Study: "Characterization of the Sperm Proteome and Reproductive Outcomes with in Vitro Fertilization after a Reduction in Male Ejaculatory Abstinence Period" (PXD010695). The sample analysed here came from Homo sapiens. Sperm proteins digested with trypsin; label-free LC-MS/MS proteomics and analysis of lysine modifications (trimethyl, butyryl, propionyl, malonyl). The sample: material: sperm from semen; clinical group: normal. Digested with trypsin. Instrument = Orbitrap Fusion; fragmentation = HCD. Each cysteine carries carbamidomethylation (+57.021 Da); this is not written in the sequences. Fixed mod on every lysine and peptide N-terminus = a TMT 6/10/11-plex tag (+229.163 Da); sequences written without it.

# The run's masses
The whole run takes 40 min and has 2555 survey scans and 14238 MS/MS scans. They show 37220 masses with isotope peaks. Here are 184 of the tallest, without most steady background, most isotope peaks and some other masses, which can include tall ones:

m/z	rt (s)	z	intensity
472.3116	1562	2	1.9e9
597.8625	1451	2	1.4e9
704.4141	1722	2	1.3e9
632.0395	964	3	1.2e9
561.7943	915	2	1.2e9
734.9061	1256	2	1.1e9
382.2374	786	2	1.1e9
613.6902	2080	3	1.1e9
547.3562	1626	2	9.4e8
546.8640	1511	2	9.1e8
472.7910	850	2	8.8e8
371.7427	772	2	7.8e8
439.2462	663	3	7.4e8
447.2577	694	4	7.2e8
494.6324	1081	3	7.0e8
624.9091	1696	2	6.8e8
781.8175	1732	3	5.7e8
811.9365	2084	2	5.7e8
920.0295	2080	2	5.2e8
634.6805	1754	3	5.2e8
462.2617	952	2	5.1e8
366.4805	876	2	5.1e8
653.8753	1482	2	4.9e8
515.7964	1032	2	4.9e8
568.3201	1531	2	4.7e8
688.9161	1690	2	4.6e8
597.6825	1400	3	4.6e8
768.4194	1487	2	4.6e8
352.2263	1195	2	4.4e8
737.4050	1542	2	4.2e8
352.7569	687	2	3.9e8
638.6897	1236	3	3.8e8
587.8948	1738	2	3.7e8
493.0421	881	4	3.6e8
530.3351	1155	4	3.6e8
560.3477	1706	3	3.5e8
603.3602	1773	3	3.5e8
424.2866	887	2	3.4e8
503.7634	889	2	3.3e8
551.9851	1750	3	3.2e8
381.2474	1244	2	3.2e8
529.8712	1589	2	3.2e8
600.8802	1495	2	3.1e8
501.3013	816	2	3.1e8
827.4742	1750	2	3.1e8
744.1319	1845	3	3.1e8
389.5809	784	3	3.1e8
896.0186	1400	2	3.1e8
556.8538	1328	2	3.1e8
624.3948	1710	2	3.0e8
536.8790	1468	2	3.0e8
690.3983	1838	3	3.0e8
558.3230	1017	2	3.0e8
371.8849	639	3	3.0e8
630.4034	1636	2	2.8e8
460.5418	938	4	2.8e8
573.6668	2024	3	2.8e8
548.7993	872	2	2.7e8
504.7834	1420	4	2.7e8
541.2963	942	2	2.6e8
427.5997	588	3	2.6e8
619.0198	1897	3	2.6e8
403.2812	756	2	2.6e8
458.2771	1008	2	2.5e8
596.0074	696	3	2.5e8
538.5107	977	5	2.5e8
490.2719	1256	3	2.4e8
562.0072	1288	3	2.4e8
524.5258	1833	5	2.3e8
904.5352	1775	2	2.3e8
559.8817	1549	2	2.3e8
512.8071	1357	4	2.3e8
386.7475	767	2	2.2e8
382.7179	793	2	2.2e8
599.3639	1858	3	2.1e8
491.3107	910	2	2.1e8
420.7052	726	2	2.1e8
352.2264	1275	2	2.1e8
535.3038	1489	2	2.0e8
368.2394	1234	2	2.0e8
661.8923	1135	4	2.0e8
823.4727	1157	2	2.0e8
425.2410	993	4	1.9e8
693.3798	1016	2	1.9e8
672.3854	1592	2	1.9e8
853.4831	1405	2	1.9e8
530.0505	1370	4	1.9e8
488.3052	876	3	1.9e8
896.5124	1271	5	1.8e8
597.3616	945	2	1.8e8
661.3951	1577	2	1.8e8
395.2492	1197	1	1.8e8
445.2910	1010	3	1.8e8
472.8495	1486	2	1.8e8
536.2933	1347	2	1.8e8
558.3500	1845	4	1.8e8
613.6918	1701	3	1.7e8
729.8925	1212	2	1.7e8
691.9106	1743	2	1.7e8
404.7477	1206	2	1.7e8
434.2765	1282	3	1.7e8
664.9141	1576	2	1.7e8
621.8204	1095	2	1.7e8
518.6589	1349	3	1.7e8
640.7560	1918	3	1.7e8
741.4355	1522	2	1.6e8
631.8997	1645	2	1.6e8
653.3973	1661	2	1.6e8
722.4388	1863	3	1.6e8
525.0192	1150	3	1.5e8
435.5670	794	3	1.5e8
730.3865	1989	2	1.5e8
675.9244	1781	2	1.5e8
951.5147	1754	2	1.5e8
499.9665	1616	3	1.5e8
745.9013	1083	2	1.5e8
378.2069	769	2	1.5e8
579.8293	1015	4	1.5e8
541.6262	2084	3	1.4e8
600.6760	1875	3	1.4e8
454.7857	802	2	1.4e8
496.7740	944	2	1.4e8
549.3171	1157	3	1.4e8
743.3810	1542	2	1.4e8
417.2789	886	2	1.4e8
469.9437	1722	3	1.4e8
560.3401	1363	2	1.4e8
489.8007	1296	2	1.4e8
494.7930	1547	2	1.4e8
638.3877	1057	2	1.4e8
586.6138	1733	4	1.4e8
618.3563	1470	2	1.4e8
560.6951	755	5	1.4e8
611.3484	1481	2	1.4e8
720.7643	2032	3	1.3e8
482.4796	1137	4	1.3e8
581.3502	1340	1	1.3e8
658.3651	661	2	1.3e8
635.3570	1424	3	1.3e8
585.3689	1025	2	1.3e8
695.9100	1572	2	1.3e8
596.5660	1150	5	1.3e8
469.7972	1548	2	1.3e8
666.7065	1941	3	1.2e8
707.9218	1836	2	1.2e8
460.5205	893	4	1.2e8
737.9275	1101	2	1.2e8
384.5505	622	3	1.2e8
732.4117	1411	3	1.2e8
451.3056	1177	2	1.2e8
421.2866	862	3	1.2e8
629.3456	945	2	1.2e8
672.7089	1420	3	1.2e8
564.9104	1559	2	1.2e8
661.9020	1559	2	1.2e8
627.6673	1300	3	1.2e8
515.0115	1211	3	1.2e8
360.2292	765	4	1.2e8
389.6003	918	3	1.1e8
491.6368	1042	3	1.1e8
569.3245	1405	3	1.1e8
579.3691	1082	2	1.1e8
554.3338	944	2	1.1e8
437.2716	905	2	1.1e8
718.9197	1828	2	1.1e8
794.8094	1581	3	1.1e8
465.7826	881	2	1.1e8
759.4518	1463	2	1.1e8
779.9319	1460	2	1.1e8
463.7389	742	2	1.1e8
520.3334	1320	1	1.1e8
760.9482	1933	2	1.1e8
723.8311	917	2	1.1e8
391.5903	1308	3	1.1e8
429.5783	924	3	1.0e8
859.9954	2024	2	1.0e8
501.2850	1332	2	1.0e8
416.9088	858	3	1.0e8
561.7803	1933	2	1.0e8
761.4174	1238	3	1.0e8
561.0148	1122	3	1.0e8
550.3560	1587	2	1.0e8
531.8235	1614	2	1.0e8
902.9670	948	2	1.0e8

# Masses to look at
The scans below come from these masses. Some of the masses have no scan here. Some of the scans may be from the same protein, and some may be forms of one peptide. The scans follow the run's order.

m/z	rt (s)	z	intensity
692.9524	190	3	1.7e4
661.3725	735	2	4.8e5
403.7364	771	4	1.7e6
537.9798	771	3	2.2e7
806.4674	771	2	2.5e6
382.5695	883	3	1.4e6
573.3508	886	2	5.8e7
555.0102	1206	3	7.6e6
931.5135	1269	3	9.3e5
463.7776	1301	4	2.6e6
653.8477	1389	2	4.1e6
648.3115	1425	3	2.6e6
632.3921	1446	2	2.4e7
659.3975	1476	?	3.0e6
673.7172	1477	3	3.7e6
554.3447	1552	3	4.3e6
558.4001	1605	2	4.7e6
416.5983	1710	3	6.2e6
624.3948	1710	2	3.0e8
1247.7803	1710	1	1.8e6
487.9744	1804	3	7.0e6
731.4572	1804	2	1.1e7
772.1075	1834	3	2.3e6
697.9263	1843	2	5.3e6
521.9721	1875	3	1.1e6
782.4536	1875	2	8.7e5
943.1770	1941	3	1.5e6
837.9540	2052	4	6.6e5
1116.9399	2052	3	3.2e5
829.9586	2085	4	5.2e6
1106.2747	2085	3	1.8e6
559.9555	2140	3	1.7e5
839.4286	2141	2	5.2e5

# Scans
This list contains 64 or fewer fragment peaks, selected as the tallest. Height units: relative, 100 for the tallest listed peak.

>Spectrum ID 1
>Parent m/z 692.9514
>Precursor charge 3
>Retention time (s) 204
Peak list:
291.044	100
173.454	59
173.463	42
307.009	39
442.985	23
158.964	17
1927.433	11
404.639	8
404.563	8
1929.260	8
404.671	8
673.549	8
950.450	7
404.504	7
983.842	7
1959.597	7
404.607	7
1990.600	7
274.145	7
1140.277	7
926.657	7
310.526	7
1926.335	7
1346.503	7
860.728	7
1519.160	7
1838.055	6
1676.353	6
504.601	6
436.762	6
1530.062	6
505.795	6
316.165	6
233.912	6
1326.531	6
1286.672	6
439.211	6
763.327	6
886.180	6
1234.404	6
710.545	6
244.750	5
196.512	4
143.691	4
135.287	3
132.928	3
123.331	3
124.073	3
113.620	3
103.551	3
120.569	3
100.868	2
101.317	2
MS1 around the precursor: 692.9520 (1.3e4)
Explained peaks: no assignments
Ranking: unknown

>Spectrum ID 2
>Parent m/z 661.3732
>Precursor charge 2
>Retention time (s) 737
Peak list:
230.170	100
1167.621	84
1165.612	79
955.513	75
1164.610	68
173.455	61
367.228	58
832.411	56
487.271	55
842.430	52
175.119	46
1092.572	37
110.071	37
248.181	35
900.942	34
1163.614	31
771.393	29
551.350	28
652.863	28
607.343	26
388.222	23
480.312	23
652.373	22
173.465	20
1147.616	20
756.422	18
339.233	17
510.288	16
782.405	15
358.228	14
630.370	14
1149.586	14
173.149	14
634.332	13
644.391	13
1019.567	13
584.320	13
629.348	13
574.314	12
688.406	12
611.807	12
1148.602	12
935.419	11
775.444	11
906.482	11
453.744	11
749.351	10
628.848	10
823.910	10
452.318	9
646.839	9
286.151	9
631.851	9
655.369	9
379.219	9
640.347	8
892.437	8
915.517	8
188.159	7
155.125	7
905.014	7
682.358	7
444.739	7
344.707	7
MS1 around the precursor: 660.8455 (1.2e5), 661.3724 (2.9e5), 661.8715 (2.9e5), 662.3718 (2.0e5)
Explained peaks:
110.071 immonium H
175.119 y(1)
230.170 intact tag
286.151 y(2)-NH3
339.233 a(1)
344.707 b(4)^2
367.228 b(1)
379.219 b(5)-H2O^2
388.222 b(5)^2
444.739 b(6)-H2O^2
452.318 a(2)
453.744 b(6)^2
480.312 b(2)
510.288 b(7)^2
551.350 b(3)
574.314 b(8)^2
634.332 y(5)
652.373 precursor-H2O^2
652.863 precursor-NH3^2
688.406 b(4)
771.393 y(6)
775.444 b(5)
842.430 y(7)
906.482 b(6)
955.513 y(8)
1019.567 b(7)
1147.616 b(8)
Ranking:
1) HLAHSMLQR, very strong
Protein: Uncharacterized protein C10orf62 (C10orf62, Q5T681)

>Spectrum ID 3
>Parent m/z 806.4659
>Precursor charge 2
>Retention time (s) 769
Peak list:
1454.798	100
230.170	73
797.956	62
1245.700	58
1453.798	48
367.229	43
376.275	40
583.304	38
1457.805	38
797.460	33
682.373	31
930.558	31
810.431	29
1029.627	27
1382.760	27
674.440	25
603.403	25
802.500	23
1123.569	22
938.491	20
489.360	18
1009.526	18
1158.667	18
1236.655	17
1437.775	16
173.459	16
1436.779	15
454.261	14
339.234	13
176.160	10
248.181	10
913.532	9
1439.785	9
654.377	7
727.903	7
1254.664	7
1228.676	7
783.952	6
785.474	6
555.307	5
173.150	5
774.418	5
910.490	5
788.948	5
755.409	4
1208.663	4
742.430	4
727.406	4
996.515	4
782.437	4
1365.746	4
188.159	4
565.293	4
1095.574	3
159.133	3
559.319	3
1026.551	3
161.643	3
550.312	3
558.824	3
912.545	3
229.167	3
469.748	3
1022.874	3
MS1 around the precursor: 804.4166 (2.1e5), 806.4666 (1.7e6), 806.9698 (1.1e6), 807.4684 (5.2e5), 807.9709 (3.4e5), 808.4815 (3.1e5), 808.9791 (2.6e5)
Explained peaks:
230.170 intact tag
339.234 a(1)
367.229 b(1)
376.275 y(1)
454.261 b(2)
469.748 b(6)^2
489.360 y(2)
555.307 a(3)
565.293 b(3)-H2O
583.304 b(3)
603.403 y(3)
654.377 a(4)
674.440 y(4)
682.373 b(4)
782.437 a(5)
785.474 y(5)-NH3
797.460 precursor-H2O^2
797.956 precursor-NH3^2
802.500 y(5)
810.431 b(5)
910.490 a(6)
913.532 y(6)-NH3
930.558 y(6)
938.491 b(6)
1009.526 b(7)
1029.627 y(7)
1095.574 a(8)
1123.569 b(8)
1158.667 y(8)
1208.663 a(9)
1228.676 y(9)-NH3
1236.655 b(9)
1245.700 y(9)
Ranking:
1) HSEVQQANLK, very strong
Protein: Coatomer subunit beta' (COPB2, P35606)

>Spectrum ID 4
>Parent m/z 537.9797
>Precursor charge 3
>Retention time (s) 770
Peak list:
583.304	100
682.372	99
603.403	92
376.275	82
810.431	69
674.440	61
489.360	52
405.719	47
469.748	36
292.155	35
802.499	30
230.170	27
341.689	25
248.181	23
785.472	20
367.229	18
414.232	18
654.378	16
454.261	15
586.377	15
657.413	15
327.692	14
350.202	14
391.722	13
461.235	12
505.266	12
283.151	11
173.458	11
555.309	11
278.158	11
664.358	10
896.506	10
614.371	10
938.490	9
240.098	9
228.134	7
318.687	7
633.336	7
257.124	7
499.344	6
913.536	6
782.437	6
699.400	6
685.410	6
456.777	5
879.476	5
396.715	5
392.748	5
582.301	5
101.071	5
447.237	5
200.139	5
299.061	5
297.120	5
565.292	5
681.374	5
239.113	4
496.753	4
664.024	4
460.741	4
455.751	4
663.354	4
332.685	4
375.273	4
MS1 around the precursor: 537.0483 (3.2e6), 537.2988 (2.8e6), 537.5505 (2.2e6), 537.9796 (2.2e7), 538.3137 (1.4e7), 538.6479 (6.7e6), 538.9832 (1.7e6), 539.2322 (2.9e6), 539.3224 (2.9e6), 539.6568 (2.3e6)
The same neutral mass as scan 3, in a different charge state and at about the same time. The peaks in common include scan 3's b(5), b(6), b(6)^2, y(1), y(2), y(3), y(4) and y(5).
Explained peaks:
101.071 immonium Q
200.139 internal-VQ-CO
228.134 internal-VQ
230.170 intact tag
257.124 internal-QQ
283.151 b(3)-H2O^2
292.155 b(3)^2
332.685 b(4)-H2O^2
341.689 b(4)^2
367.229 b(1)
376.275 y(1)
396.715 b(5)-H2O^2
405.719 b(5)^2
454.261 b(2)
460.741 b(6)-H2O^2
461.235 b(6)-NH3^2
469.748 b(6)^2
489.360 y(2)
496.753 b(7)-NH3^2
505.266 b(7)^2
555.309 a(3)
565.292 b(3)-H2O
583.304 b(3)
586.377 y(3)-NH3
603.403 y(3)
654.378 a(4)
657.413 y(4)-NH3
664.358 b(4)-H2O
674.440 y(4)
682.372 b(4)
782.437 a(5)
785.472 y(5)-NH3
802.499 y(5)
810.431 b(5)
913.536 y(6)-NH3
938.490 b(6)
Ranking:
1) HSEVQQANLK, very strong
Protein: Coatomer subunit beta' (COPB2, P35606)

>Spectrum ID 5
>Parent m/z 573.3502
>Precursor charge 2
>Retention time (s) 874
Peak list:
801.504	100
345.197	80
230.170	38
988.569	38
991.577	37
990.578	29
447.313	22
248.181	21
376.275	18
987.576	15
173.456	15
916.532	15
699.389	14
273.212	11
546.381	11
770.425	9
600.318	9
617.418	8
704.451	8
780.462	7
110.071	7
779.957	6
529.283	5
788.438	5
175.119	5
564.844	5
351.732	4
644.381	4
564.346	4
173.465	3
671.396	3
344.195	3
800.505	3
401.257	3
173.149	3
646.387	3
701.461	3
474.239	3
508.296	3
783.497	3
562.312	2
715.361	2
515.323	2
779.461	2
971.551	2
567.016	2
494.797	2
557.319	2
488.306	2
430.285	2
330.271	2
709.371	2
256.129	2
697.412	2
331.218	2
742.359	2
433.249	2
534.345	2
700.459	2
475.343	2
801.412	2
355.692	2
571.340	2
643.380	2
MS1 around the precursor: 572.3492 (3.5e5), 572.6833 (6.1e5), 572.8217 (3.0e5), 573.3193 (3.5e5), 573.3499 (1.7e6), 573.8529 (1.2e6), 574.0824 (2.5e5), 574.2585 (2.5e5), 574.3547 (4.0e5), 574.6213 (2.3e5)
Explained peaks:
230.170 intact tag
256.129 internal-PSA
345.197 b(1)
376.275 y(1)
401.257 y(6)^2
430.285 y(2)-NH3
447.313 y(2)
529.283 b(3)
546.381 y(3)
564.346 precursor-H2O^2
564.844 precursor-H2O^2 iso1
600.318 b(4)
617.418 y(4)
671.396 a(5)
699.389 b(5)
704.451 y(5)
770.425 b(6)
783.497 y(6)-H2O
801.504 y(6)
Ranking:
1) DPSAVAK, very strong
Protein: Glucose-6-phosphate isomerase (GPI, P06744)

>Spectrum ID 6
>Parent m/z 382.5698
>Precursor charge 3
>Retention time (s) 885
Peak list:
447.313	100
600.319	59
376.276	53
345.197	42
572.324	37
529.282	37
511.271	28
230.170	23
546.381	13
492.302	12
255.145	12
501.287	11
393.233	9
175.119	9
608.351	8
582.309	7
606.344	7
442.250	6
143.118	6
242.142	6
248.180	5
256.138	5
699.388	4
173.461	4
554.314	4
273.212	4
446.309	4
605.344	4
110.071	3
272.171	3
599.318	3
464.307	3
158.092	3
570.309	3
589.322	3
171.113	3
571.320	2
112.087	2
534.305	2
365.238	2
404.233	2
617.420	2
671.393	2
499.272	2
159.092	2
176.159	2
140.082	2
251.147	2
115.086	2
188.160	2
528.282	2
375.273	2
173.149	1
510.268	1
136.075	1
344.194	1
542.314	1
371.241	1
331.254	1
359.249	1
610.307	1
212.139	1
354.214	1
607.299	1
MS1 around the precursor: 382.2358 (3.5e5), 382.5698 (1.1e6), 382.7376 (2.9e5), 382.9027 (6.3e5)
Same neutral mass as scan 5, in a different charge state and at about the same time. Shared peaks include scan 5's b(1), b(3), b(4), b(5), y(1), y(2), y(3) and y(4).
Explained peaks:
143.118 internal-AV-CO
171.113 internal-AV
230.170 intact tag
345.197 b(1)
359.249 y(1)-NH3
376.276 y(1)
442.250 b(2)
447.313 y(2)
501.287 a(3)
511.271 b(3)-H2O
529.282 b(3)
546.381 y(3)
572.324 a(4)
582.309 b(4)-H2O
600.319 b(4)
617.420 y(4)
671.393 a(5)
699.388 b(5)
Ranking:
1) DPSAVAK, very strong
Protein: Glucose-6-phosphate isomerase (GPI, P06744)

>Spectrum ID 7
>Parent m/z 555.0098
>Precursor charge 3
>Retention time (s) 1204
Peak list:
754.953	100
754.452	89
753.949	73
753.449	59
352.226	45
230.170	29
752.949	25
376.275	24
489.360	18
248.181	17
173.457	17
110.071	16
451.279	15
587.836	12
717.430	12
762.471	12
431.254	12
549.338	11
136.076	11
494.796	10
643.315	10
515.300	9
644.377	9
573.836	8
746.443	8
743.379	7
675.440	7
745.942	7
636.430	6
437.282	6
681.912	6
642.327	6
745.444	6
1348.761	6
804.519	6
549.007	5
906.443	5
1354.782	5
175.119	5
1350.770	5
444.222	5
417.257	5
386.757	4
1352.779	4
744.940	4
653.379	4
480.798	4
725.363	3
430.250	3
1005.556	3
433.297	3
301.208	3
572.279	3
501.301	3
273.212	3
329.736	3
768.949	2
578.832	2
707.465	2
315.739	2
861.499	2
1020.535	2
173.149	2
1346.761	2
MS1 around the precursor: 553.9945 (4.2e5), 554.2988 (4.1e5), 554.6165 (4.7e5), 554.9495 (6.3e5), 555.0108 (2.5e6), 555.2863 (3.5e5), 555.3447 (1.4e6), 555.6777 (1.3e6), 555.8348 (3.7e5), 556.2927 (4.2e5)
Explained peaks:
230.170 intact tag
273.212 a(1)
301.208 b(1)
329.736 b(2)^2
376.275 y(1)
386.757 b(3)^2
451.279 b(4)^2
489.360 y(2)
494.796 b(5)^2
549.007 precursor-H2O^3
549.338 precursor-NH3^3
578.832 b(6)-H2O^2
587.836 b(6)^2
644.377 b(7)^2
675.440 y(3)
681.912 y(7)^2
745.444 y(4)-NH3
762.471 y(4)
1005.556 y(6)
Ranking:
1) AKNESWIK, very strong
Protein: Uncharacterized protein C10orf62 (C10orf62, Q5T681)

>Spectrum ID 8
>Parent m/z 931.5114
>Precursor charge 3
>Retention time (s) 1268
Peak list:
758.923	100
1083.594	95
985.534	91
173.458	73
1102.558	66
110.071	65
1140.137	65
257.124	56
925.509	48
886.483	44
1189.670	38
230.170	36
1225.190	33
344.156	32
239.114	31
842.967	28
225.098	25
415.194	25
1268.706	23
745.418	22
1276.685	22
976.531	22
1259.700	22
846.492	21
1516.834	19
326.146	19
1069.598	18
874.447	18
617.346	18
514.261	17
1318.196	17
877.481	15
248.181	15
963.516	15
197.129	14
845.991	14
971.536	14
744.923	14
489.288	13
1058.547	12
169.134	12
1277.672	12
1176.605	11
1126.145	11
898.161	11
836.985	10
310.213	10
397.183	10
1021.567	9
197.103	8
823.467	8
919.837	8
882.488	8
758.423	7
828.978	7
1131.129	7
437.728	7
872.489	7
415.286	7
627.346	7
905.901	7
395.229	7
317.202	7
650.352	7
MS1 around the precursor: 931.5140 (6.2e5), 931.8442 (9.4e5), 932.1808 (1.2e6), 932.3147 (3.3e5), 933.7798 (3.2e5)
Explained peaks:
110.071 immonium H
169.134 internal-PV-CO
197.103 internal-SH-CO
197.129 internal-PV
225.098 internal-SH
230.170 intact tag
239.114 y(2)-H2O
257.124 y(2)
310.213 internal-PVI
317.202 b(1)
326.146 y(3)-H2O
344.156 y(3)
395.229 internal-PTPV
397.183 y(4)-H2O
415.194 y(4)
415.286 internal-GK
489.288 b(3)
514.261 y(5)
617.346 b(4)
627.346 y(6)
758.923 b(10)^2
823.467 y(8)
836.985 y(15)-H2O^2
842.967 b(12)^2
845.991 y(15)^2
846.492 y(15)^2 iso1
874.447 b(6)
877.481 b(13)-H2O^2
886.483 b(13)^2
925.509 precursor-H2O^3
976.531 b(15)-H2O^2
985.534 b(15)^2
1021.567 y(10)
1083.594 b(17)^2
1102.558 b(8)
1131.129 b(18)-H2O^2
1140.137 b(18)^2
1189.670 b(19)^2
1225.190 b(20)^2
1259.700 b(21)-H2O^2
1268.706 b(21)^2
1276.685 y(13)
1516.834 b(10)
Ranking:
1) STAQQELDGKPASPTPVIVASHT, very strong
Protein: Coatomer subunit beta' (COPB2, P35606)

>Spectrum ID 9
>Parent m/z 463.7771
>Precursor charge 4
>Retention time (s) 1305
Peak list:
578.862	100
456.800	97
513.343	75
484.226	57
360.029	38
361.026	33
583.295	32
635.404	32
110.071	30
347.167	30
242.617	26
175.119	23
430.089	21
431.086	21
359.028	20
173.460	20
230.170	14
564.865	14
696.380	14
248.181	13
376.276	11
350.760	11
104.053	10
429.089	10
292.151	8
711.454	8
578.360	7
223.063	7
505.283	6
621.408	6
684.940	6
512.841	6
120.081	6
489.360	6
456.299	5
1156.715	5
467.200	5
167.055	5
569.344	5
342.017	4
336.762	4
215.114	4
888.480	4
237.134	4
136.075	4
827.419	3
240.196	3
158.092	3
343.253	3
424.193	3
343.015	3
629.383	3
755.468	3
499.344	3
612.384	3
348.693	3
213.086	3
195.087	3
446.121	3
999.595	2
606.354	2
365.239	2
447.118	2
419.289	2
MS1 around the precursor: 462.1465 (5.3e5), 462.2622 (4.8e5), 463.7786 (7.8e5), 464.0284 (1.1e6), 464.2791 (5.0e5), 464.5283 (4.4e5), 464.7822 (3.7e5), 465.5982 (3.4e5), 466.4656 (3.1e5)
Explained peaks:
104.053 immonium M
110.071 immonium H
158.092 y(1)-NH3
175.119 y(1)
195.087 internal-HG
213.086 internal-PD
230.170 intact tag
237.134 internal-VH
242.617 y(4)^2
292.151 y(5)^2
343.253 b(1)
347.167 y(3)
348.693 y(6)^2
350.760 b(2)^2
456.800 b(4)^2
467.200 y(4)-NH3
484.226 y(4)
513.343 b(5)^2
578.862 b(6)^2
583.295 y(5)
635.404 b(7)^2
684.940 b(8)^2
696.380 y(6)
827.419 y(7)
1156.715 b(6)
Ranking:
1) LKPDIMIVHGDR, very strong
Protein: Bifunctional UDP-N-acetylglucosamine 2-epimerase/N-acetylmannosamine kinase (GNE, Q9Y223)

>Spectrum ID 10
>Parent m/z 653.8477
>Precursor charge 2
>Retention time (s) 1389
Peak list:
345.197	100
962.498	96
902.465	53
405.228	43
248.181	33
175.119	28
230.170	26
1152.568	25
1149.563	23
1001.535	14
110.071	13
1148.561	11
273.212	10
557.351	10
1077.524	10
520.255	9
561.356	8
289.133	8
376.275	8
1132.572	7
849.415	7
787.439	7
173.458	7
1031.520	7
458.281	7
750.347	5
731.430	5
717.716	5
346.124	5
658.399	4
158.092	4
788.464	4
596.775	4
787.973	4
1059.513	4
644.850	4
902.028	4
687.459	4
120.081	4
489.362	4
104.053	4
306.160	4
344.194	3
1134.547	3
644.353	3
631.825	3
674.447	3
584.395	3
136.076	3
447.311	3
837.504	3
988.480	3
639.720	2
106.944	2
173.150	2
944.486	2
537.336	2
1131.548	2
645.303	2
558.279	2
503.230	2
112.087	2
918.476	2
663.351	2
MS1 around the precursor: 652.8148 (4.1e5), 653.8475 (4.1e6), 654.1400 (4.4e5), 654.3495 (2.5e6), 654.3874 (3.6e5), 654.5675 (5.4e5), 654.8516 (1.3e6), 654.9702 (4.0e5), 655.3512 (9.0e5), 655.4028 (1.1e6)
Explained peaks:
104.053 immonium M
112.087 immonium R-NH3
158.092 y(1)-NH3
175.119 y(1)
230.170 intact tag
289.133 y(2)-NH3
306.160 y(2)
345.197 b(1)
346.124 internal-TED
405.228 y(3)
458.281 b(2)
503.230 y(4)-NH3
520.255 y(4)
557.351 b(3)
658.399 b(4)
750.347 y(6)
787.439 b(5)
849.415 y(7)
902.465 b(6)
944.486 y(8)-H2O
962.498 y(8)
1001.535 b(7)
1132.572 b(8)
Ranking:
1) N(deam)LVTEDVMR, very strong
Protein: Glucose-6-phosphate isomerase (GPI, P06744)

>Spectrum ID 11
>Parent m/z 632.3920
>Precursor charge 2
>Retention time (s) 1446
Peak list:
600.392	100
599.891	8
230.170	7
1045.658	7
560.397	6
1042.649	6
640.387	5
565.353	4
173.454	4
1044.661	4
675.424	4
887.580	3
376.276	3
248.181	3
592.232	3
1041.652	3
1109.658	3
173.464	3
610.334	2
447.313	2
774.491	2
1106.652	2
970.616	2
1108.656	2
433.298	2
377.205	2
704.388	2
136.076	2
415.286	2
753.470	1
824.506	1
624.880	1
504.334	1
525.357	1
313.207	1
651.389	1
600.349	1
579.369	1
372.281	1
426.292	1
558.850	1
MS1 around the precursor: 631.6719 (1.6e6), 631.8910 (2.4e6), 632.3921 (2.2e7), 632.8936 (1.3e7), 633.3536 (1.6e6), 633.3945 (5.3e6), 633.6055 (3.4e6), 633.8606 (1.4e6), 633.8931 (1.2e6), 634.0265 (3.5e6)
Explained peaks:
230.170 intact tag
376.276 y(1)
377.205 b(1)
426.292 b(2)-CH4SO
447.313 y(2)
525.357 b(3)-CH4SO
560.397 y(3)
600.392 precursor-CH4SO^2
640.387 b(4)-CH4SO
675.424 y(4)
704.388 b(4)
753.470 b(5)-CH4SO
774.491 y(5)
824.506 b(6)-CH4SO
887.580 y(6)
Ranking:
1) M(ox)LVDLAK, strong
Protein: Glucose-6-phosphate isomerase (GPI, P06744)

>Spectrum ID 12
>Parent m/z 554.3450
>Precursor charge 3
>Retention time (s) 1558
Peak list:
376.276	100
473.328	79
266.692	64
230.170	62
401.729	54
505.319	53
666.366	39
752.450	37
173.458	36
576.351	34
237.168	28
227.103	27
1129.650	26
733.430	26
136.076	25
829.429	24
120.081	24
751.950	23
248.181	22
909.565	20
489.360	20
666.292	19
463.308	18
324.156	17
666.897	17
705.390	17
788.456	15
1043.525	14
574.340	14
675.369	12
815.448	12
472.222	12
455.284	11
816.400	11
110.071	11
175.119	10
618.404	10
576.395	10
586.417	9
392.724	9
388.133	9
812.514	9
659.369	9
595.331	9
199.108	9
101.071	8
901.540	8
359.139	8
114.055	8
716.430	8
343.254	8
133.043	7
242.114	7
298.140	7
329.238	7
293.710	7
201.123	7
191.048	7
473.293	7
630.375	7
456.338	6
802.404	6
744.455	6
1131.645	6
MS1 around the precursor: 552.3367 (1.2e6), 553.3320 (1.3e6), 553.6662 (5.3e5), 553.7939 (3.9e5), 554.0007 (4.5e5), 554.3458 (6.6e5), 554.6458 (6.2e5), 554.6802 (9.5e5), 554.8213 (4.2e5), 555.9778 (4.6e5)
Explained peaks:
175.119 y(1)
230.170 intact tag
266.692 y(2)^2
329.238 b(1)
630.375 y(3)-NH3
666.897 y(10)^2
675.369 b(5)
788.456 b(6)
901.540 b(7)
1129.650 b(9)
Ranking:
1) VMAGSLLLDKR, strong
Protein: Cytoplasmic FMR1-interacting protein 1 (CYFIP1, Q7L576)

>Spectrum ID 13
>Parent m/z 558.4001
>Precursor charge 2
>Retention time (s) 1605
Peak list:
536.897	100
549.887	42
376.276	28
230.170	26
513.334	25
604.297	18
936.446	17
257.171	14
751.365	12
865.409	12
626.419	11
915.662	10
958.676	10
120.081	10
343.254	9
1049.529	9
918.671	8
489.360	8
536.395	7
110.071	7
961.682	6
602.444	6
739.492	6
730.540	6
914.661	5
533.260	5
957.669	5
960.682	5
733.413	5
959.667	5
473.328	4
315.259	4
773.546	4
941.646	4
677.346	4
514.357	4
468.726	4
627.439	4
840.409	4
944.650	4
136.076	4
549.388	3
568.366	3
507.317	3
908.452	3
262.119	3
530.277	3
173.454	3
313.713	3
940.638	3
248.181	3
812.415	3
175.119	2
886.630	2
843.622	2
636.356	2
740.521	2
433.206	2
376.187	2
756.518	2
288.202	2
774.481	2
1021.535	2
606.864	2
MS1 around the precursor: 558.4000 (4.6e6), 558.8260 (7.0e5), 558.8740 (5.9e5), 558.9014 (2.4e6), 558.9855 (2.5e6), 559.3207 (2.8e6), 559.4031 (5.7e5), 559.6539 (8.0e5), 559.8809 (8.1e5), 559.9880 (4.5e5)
Explained peaks: no assignments
Ranking: not identified
Part of the spectrum fits: DGMAFNALIHK (3+, m/z 558.98): y(1) 376.276, y(2) 513.334, b(3) 533.260, b(4) 604.297, y(3) 626.419, b(5) 751.365, b(6) 865.409, b(7) 936.446, b(8) 1049.529

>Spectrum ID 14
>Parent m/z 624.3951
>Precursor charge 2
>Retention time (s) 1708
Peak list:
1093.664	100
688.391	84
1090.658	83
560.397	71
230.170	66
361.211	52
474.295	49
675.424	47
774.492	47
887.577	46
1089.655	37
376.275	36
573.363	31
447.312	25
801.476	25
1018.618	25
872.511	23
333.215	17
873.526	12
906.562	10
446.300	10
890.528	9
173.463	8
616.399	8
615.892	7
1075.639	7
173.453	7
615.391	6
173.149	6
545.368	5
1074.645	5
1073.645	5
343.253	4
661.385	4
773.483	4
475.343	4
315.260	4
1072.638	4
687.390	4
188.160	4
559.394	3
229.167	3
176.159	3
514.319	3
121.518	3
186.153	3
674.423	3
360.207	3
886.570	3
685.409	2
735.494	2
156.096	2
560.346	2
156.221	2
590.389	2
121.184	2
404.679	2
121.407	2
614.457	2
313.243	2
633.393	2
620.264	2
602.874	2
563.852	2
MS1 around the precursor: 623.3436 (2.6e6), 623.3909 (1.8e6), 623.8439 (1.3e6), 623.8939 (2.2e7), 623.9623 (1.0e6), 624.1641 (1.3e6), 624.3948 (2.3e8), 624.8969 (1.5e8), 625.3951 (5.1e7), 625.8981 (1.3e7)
Relative to scan 11, this peptide measures about 15.99 Da lighter. Recurring here: scan 11's y(1), y(2), y(3), y(4), y(5) and y(6). Shifted by that mass: scan 11's b(1) to 361.211, b(4) to 688.391.
Explained peaks:
230.170 intact tag
333.215 a(1)
361.211 b(1)
376.275 y(1)
446.300 a(2)
447.312 y(2)
474.295 b(2)
545.368 a(3)
560.397 y(3)
573.363 b(3)
615.391 precursor-H2O^2
615.892 precursor-H2O^2 iso1
616.399 precursor-H2O^2 iso2
675.424 y(4)
688.391 b(4)
773.483 a(5)
774.492 y(5)
801.476 b(5)
872.511 b(6)
887.577 y(6)
Ranking:
1) MLVDLAK, very strong
Protein: Glucose-6-phosphate isomerase (GPI, P06744)
Likely interfering peptide: IGNFIVK (2+, m/z 624.91): y(2) 475.343, b(3) 514.319, b(4) 661.385, y(4) 735.494, y(6) 906.562

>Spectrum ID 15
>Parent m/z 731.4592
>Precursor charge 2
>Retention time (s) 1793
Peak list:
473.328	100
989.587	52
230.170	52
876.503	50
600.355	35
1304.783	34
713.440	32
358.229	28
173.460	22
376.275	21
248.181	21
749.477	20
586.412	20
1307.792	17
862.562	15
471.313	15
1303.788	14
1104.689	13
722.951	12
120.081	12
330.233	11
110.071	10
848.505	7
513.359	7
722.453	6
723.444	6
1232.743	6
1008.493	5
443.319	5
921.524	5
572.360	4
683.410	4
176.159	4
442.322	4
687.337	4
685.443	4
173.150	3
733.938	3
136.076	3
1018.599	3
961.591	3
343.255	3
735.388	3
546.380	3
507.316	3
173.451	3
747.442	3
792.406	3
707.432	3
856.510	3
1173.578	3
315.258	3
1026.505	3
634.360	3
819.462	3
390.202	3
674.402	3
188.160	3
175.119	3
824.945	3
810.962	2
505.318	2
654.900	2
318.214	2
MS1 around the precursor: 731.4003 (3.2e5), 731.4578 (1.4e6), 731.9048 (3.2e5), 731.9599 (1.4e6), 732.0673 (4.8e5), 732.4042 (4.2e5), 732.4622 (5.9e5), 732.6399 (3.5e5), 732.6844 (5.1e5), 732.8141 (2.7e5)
Explained peaks:
136.076 immonium Y
230.170 intact tag
330.233 a(1)
358.229 b(1)
376.275 y(1)
443.319 a(2)
471.313 b(2)
473.328 y(2)
572.360 a(3)
586.412 y(3)
600.355 b(3)
685.443 a(4)
713.440 b(4)
722.453 precursor-H2O^2
722.951 precursor-NH3^2
749.477 y(4)
848.505 a(5)
862.562 y(5)
876.503 b(5)
961.591 a(6)
989.587 b(6)
1104.689 y(7)
Ranking:
1) QLELYLPK, very strong
Protein: Plasma serine protease inhibitor (SERPINA5, P05154)

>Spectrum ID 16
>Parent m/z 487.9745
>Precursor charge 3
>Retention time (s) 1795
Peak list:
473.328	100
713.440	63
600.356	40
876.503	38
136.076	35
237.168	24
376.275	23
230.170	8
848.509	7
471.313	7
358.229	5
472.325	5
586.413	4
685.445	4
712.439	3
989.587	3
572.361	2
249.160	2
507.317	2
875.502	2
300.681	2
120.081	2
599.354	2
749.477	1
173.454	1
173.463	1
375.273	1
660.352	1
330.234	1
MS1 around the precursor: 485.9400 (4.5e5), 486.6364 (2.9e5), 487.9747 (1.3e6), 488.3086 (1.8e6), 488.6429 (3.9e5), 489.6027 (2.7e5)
The same neutral mass as scan 15, in a different charge state and at about the same time. Shared peaks include scan 15's b(3), b(4), b(5), b(6), y(1), y(2), y(3) and y(4).
Explained peaks:
136.076 immonium Y
230.170 intact tag
237.168 y(2)^2
330.234 a(1)
358.229 b(1)
376.275 y(1)
471.313 b(2)
473.328 y(2)
572.361 a(3)
586.413 y(3)
600.356 b(3)
685.445 a(4)
713.440 b(4)
749.477 y(4)
848.509 a(5)
876.503 b(5)
989.587 b(6)
Ranking:
1) QLELYLPK, very strong
Protein: Plasma serine protease inhibitor (SERPINA5, P05154)

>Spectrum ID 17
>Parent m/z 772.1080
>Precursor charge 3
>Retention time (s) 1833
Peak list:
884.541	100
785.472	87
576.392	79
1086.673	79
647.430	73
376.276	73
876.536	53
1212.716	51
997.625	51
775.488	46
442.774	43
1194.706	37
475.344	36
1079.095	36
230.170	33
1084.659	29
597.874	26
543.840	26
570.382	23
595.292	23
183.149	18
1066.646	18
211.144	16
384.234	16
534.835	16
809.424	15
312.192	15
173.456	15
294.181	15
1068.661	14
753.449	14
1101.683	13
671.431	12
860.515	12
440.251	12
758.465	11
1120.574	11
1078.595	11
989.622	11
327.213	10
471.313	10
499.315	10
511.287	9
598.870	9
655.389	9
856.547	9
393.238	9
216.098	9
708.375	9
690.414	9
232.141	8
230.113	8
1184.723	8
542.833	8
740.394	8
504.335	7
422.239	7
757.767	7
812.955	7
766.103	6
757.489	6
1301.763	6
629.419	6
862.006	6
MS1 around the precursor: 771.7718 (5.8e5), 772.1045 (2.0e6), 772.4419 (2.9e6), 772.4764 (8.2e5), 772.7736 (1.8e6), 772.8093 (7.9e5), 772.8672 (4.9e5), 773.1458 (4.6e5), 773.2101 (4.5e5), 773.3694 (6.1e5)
Explained peaks:
230.170 intact tag
376.276 y(1)
504.335 y(2)
595.292 b(3)
597.874 y(5)^2
655.389 y(6)^2
690.414 y(3)
708.375 b(4)
753.449 y(8)^2
766.103 precursor-H2O^3
809.424 b(5)
812.955 b(10)^2
860.515 y(10)^2
1120.574 b(8)
Ranking:
1) SYDLTPVDKFWQK, strong
Protein: Sec1 family domain-containing protein 1 (SCFD1, Q8WVM8)

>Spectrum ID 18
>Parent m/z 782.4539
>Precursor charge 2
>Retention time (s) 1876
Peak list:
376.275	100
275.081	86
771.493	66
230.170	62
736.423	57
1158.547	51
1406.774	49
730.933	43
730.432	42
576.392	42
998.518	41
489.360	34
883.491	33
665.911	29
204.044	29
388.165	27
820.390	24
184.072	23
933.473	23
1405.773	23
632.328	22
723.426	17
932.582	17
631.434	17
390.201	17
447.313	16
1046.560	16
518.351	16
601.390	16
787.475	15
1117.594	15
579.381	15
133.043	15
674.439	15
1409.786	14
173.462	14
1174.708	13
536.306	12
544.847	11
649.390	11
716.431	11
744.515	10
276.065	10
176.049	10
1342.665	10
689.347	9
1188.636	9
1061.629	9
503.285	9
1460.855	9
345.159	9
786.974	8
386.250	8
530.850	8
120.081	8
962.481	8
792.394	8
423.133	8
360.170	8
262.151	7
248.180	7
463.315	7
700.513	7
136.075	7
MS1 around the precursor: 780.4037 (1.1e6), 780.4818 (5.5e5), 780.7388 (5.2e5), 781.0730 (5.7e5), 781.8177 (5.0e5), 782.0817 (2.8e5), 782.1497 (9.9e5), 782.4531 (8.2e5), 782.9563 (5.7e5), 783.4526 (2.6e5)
Explained peaks:
133.043 immonium C(cam)
230.170 intact tag
376.275 y(1)
390.201 b(1)
447.313 y(2)
503.285 b(2)
518.351 y(3)
631.434 y(4)
632.328 b(3)
689.347 b(4)
744.515 y(5)
792.394 a(5)
820.390 b(5)
932.582 y(7)
933.473 b(6)
1046.560 b(7)
1061.629 y(8)
1117.594 b(8)
1174.708 y(9)
1188.636 b(9)
Ranking:
1) CLEGMILAAK, very strong
Protein: Formin-binding protein 1-like (FNBP1L, Q5T0N5)

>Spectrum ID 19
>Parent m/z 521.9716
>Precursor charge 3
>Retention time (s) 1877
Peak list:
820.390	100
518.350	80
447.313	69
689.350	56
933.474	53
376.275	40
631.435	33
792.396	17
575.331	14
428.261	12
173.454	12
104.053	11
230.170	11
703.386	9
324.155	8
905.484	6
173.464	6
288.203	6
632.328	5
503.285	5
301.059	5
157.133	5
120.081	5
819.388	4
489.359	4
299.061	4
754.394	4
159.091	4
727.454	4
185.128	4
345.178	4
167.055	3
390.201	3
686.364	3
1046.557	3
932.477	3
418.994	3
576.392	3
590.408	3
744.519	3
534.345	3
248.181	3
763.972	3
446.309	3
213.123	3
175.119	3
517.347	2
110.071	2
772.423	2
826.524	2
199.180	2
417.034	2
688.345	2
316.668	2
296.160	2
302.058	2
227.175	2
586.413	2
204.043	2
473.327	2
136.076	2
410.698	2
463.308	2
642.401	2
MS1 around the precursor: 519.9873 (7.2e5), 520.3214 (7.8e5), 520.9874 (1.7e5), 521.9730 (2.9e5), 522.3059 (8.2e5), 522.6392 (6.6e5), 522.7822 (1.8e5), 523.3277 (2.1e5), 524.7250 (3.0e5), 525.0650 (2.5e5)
The same neutral mass as scan 18, at another charge and at about the same time. The peaks in common include that scan's b(5), b(6), b(7), y(1), y(2), y(3), y(4) and y(5).
Explained peaks:
104.053 immonium M
157.133 internal-LA-CO
185.128 internal-LA
199.180 internal-IL-CO
227.175 internal-IL
230.170 intact tag
376.275 y(1)
390.201 b(1)
447.313 y(2)
503.285 b(2)
518.350 y(3)
631.435 y(4)
632.328 b(3)
689.350 b(4)
744.519 y(5)
792.396 a(5)
820.390 b(5)
905.484 a(6)
933.474 b(6)
1046.557 b(7)
Ranking:
1) CLEGMILAAK, very strong
Protein: Formin-binding protein 1-like (FNBP1L, Q5T0N5)

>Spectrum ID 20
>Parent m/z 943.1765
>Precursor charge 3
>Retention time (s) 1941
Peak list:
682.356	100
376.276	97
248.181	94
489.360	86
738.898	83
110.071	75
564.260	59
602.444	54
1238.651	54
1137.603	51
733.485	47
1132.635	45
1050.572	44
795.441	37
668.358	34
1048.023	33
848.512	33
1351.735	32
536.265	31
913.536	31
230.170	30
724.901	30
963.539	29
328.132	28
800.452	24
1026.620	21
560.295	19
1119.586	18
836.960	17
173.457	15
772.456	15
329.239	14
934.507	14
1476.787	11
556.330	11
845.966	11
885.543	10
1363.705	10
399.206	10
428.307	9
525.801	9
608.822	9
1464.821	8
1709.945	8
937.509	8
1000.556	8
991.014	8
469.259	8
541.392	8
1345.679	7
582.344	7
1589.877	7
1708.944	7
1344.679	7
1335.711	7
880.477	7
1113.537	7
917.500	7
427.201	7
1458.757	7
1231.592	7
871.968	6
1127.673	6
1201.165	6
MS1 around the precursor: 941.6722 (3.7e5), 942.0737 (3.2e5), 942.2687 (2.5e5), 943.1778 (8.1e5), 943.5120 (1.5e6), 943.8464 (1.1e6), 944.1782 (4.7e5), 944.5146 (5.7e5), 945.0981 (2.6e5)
Explained peaks:
110.071 immonium H
230.170 intact tag
376.276 y(1)
489.360 y(2)
560.295 b(8)^2
602.444 y(3)
608.822 b(9)^2
682.356 b(10)^2
733.485 y(4)
738.898 b(11)^2
795.441 b(12)^2
836.960 b(13)-H2O^2
845.966 b(13)^2
848.512 y(5)
880.477 b(14)-H2O^2
937.509 precursor-NH3^3
963.539 y(6)
1048.023 b(17)^2
1050.572 y(7)
1113.537 b(18)^2
1119.586 b(8)
1137.603 y(8)
1238.651 y(9)
1335.711 a(10)
1351.735 y(10)
1363.705 b(10)
1464.821 y(11)
1476.787 b(11)
1589.877 b(12)
1708.944 y(13)
1709.945 y(13) iso1
Ranking:
1) CIAVHPTQ(-nh3)PFILTSSDDMLIK, moderate
Protein: Coatomer subunit beta' (COPB2, P35606), if the peptide is right

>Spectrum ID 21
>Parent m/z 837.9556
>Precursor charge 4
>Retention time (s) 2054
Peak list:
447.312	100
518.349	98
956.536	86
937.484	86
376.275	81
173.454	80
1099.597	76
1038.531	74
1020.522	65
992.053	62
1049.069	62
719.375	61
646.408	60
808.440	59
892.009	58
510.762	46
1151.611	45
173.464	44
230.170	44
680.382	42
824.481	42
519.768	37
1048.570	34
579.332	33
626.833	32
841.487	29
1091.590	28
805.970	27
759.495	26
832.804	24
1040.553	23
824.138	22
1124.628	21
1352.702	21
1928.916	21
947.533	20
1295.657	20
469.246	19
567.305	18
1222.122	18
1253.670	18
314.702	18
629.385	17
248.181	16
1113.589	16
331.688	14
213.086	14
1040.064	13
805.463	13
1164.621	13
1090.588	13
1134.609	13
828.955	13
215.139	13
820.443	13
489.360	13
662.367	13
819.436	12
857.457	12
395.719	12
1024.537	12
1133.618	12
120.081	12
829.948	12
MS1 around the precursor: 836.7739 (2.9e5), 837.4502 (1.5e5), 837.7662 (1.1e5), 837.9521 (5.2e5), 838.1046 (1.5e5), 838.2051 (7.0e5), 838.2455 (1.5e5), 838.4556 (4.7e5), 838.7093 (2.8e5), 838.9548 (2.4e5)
Explained peaks:
120.081 immonium F
215.139 internal-TI
230.170 intact tag
376.275 y(1)
447.312 y(2)
518.349 y(3)
579.332 b(3)
629.385 y(4)-NH3
646.408 y(4)
662.367 b(4)-H2O
680.382 b(4)
759.495 y(5)
805.970 y(9)^2
808.440 b(5)
841.487 y(10)^2
892.009 y(11)^2
937.484 b(6)
947.533 y(12)-H2O^2
956.536 y(12)^2
992.053 y(13)^2
1020.522 b(7)-H2O
1038.531 b(7)
1040.553 y(14)-NH3^2
1048.570 b(15)^2
1049.069 y(14)^2
1090.588 y(15)-H2O^2
1099.597 y(15)^2
1124.628 y(7)
1151.611 b(8)
1222.122 b(17)^2
1253.670 y(8)
1295.657 b(18)^2
Ranking:
1) TFTTQETITNAETAKEW(diox)FLQAAK, strong
Protein: Glucose-6-phosphate isomerase (GPI, P06744)

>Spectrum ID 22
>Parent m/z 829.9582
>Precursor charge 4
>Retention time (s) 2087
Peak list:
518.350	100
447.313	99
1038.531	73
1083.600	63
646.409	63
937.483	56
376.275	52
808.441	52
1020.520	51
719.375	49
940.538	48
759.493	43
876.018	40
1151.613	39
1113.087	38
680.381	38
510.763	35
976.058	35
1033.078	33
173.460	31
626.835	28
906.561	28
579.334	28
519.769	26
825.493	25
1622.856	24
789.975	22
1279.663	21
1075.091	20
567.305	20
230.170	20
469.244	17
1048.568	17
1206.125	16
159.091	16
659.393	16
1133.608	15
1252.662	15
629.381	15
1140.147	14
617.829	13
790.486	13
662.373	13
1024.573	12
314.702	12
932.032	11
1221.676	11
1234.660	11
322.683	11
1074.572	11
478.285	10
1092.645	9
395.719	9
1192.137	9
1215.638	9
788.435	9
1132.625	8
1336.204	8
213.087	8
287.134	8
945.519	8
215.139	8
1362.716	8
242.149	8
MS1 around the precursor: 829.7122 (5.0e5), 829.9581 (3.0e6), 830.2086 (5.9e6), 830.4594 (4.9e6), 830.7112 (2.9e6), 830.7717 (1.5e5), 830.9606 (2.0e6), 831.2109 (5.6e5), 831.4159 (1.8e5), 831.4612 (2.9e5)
Compared with scan 21, this peptide measures about 31.99 Da lighter. Recurring here: that scan's b(7), b(8), b(15)^2, y(1), y(2), y(3), y(4) and y(5). Shifted by that mass, divided by the ion's charge: that scan's b(17)^2 to 1206.125, b(18)^2 to 1279.663, y(7) to 1092.645, y(8) to 1221.676, y(9)^2 to 789.975.
Explained peaks:
159.091 immonium W
215.139 internal-TI
230.170 intact tag
242.149 internal-LQ
287.134 internal-TNA
376.275 y(1)
447.313 y(2)
478.285 b(2)
518.350 y(3)
579.334 b(3)
629.381 y(4)-NH3
646.409 y(4)
659.393 internal-ETAK
662.373 b(4)-H2O
680.381 b(4)
759.493 y(5)
789.975 y(9)^2
808.441 b(5)
825.493 y(10)^2
876.018 y(11)^2
906.561 y(6)
932.032 y(12)-NH3^2
937.483 b(6)
940.538 y(12)^2
976.058 y(13)^2
1020.520 b(7)-H2O
1024.573 y(14)-NH3^2
1033.078 y(14)^2
1038.531 b(7)
1048.568 b(15)^2
1075.091 y(15)-NH3^2
1083.600 y(15)^2
1092.645 y(7)
1113.087 b(16)^2
1133.608 b(8)-H2O
1140.147 y(16)^2
1151.613 b(8)
1206.125 b(17)^2
1221.676 y(8)
1234.660 b(9)-H2O
1252.662 b(9)
1279.663 b(18)^2
1336.204 b(19)^2
Ranking:
1) TFTTQETITNAETAKEWFLQAAK, very strong
Protein: Glucose-6-phosphate isomerase (GPI, P06744)

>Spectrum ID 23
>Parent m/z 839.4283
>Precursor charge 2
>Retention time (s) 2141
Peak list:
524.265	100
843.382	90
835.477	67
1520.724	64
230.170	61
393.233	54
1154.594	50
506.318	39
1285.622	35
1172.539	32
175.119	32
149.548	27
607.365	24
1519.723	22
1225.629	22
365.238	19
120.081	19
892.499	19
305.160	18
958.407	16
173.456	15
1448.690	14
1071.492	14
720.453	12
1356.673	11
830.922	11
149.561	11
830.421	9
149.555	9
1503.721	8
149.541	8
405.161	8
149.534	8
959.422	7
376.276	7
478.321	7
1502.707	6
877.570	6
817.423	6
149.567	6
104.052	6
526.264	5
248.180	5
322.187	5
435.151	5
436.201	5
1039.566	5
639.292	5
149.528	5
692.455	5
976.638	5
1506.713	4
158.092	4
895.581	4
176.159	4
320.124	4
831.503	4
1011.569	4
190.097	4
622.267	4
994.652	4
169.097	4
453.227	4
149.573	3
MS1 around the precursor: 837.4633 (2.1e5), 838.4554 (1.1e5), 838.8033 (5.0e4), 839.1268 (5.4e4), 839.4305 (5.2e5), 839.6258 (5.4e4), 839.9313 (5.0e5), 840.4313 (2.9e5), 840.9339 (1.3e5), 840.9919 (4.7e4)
Explained peaks:
104.052 immonium M
120.081 immonium F
158.092 y(1)-NH3
175.119 y(1)
230.170 intact tag
305.160 y(2)-NH3
320.124 internal-DGF
322.187 y(2)
365.238 a(1)
393.233 b(1)
435.151 internal-DGFD
436.201 y(3)-NH3
453.227 y(3)
478.321 a(2)
506.318 b(2)
524.265 y(4)
607.365 b(3)
622.267 y(5)-NH3
639.292 y(5)
692.455 a(4)
720.453 b(4)
830.421 precursor-H2O^2
830.922 precursor-NH3^2
835.477 b(5)
843.382 y(7)
892.499 b(6)
958.407 y(8)
1011.569 a(7)
1039.566 b(7)
1071.492 y(9)
1154.594 b(8)
1172.539 y(10)
1225.629 b(9)
1285.622 y(11)
1356.673 b(10)
Ranking:
1) YLTLDGFDAMFR, very strong
Protein: Cytoplasmic FMR1-interacting protein 1 (CYFIP1, Q7L576)

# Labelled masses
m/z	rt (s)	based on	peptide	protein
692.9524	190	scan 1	no label	-
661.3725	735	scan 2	HLAHSMLQR	C10orf62
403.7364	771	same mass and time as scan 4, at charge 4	HSEVQQANLK	COPB2
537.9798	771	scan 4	HSEVQQANLK	COPB2
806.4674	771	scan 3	HSEVQQANLK	COPB2
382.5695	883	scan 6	DPSAVAK	GPI
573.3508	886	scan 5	DPSAVAK	GPI
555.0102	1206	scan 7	AKNESWIK	C10orf62
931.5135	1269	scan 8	STAQQELDGKPASPTPVIVASHT	COPB2
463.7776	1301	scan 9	LKPDIMIVHGDR	GNE
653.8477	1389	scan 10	N(deam)LVTEDVMR	GPI
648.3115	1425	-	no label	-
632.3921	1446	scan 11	M(ox)LVDLAK	GPI
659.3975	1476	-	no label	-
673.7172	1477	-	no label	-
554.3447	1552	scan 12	VMAGSLLLDKR	CYFIP1
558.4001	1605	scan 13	no label	-
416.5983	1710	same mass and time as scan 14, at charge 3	MLVDLAK	GPI
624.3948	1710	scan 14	MLVDLAK	GPI
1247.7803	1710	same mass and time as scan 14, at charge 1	MLVDLAK	GPI
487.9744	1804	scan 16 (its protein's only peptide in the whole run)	QLELYLPK	SERPINA5 (rests on one peptide)
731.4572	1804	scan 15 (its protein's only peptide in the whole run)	QLELYLPK	SERPINA5 (rests on one peptide)
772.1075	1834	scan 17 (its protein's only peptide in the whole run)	SYDLTPVDKFWQK	SCFD1 (rests on one peptide)
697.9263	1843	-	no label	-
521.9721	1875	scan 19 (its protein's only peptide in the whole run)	CLEGMILAAK	FNBP1L (rests on one peptide)
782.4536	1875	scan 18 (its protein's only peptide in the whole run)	CLEGMILAAK	FNBP1L (rests on one peptide)
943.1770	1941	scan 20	CIAVHPTQ(-nh3)PFILTSSDDMLIK (uncertain)	COPB2, if the peptide is right
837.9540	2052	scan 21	TFTTQETITNAETAKEW(diox)FLQAAK	GPI
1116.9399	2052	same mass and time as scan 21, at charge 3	TFTTQETITNAETAKEW(diox)FLQAAK	GPI
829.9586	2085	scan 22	TFTTQETITNAETAKEWFLQAAK	GPI
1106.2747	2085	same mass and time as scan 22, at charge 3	TFTTQETITNAETAKEWFLQAAK	GPI
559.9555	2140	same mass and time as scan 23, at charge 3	YLTLDGFDAMFR	CYFIP1
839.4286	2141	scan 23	YLTLDGFDAMFR	CYFIP1

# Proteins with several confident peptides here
- Scans 2 and 7: 2 peptides of Uncharacterized protein C10orf62 (C10orf62, Q5T681). These scans cover residues 29-36 and 140-148 of its 223 residues.
- Scans 3, 4 and 8: 2 peptides of Coatomer subunit beta' (COPB2, P35606). These scans cover residues 319-328 and 847-869 of its 906 residues. Scan 20 may belong here too.
- Scans 5, 6, 10, 11, 14, 21 and 22: 4 peptides of Glucose-6-phosphate isomerase (GPI, P06744). These scans cover residues 58-73 and 212-241 of its 558 residues.
- Scans 12 and 23: 2 peptides of Cytoplasmic FMR1-interacting protein 1 (CYFIP1, Q7L576). These scans cover residues 716-726 and 815-826 of its 1253 residues.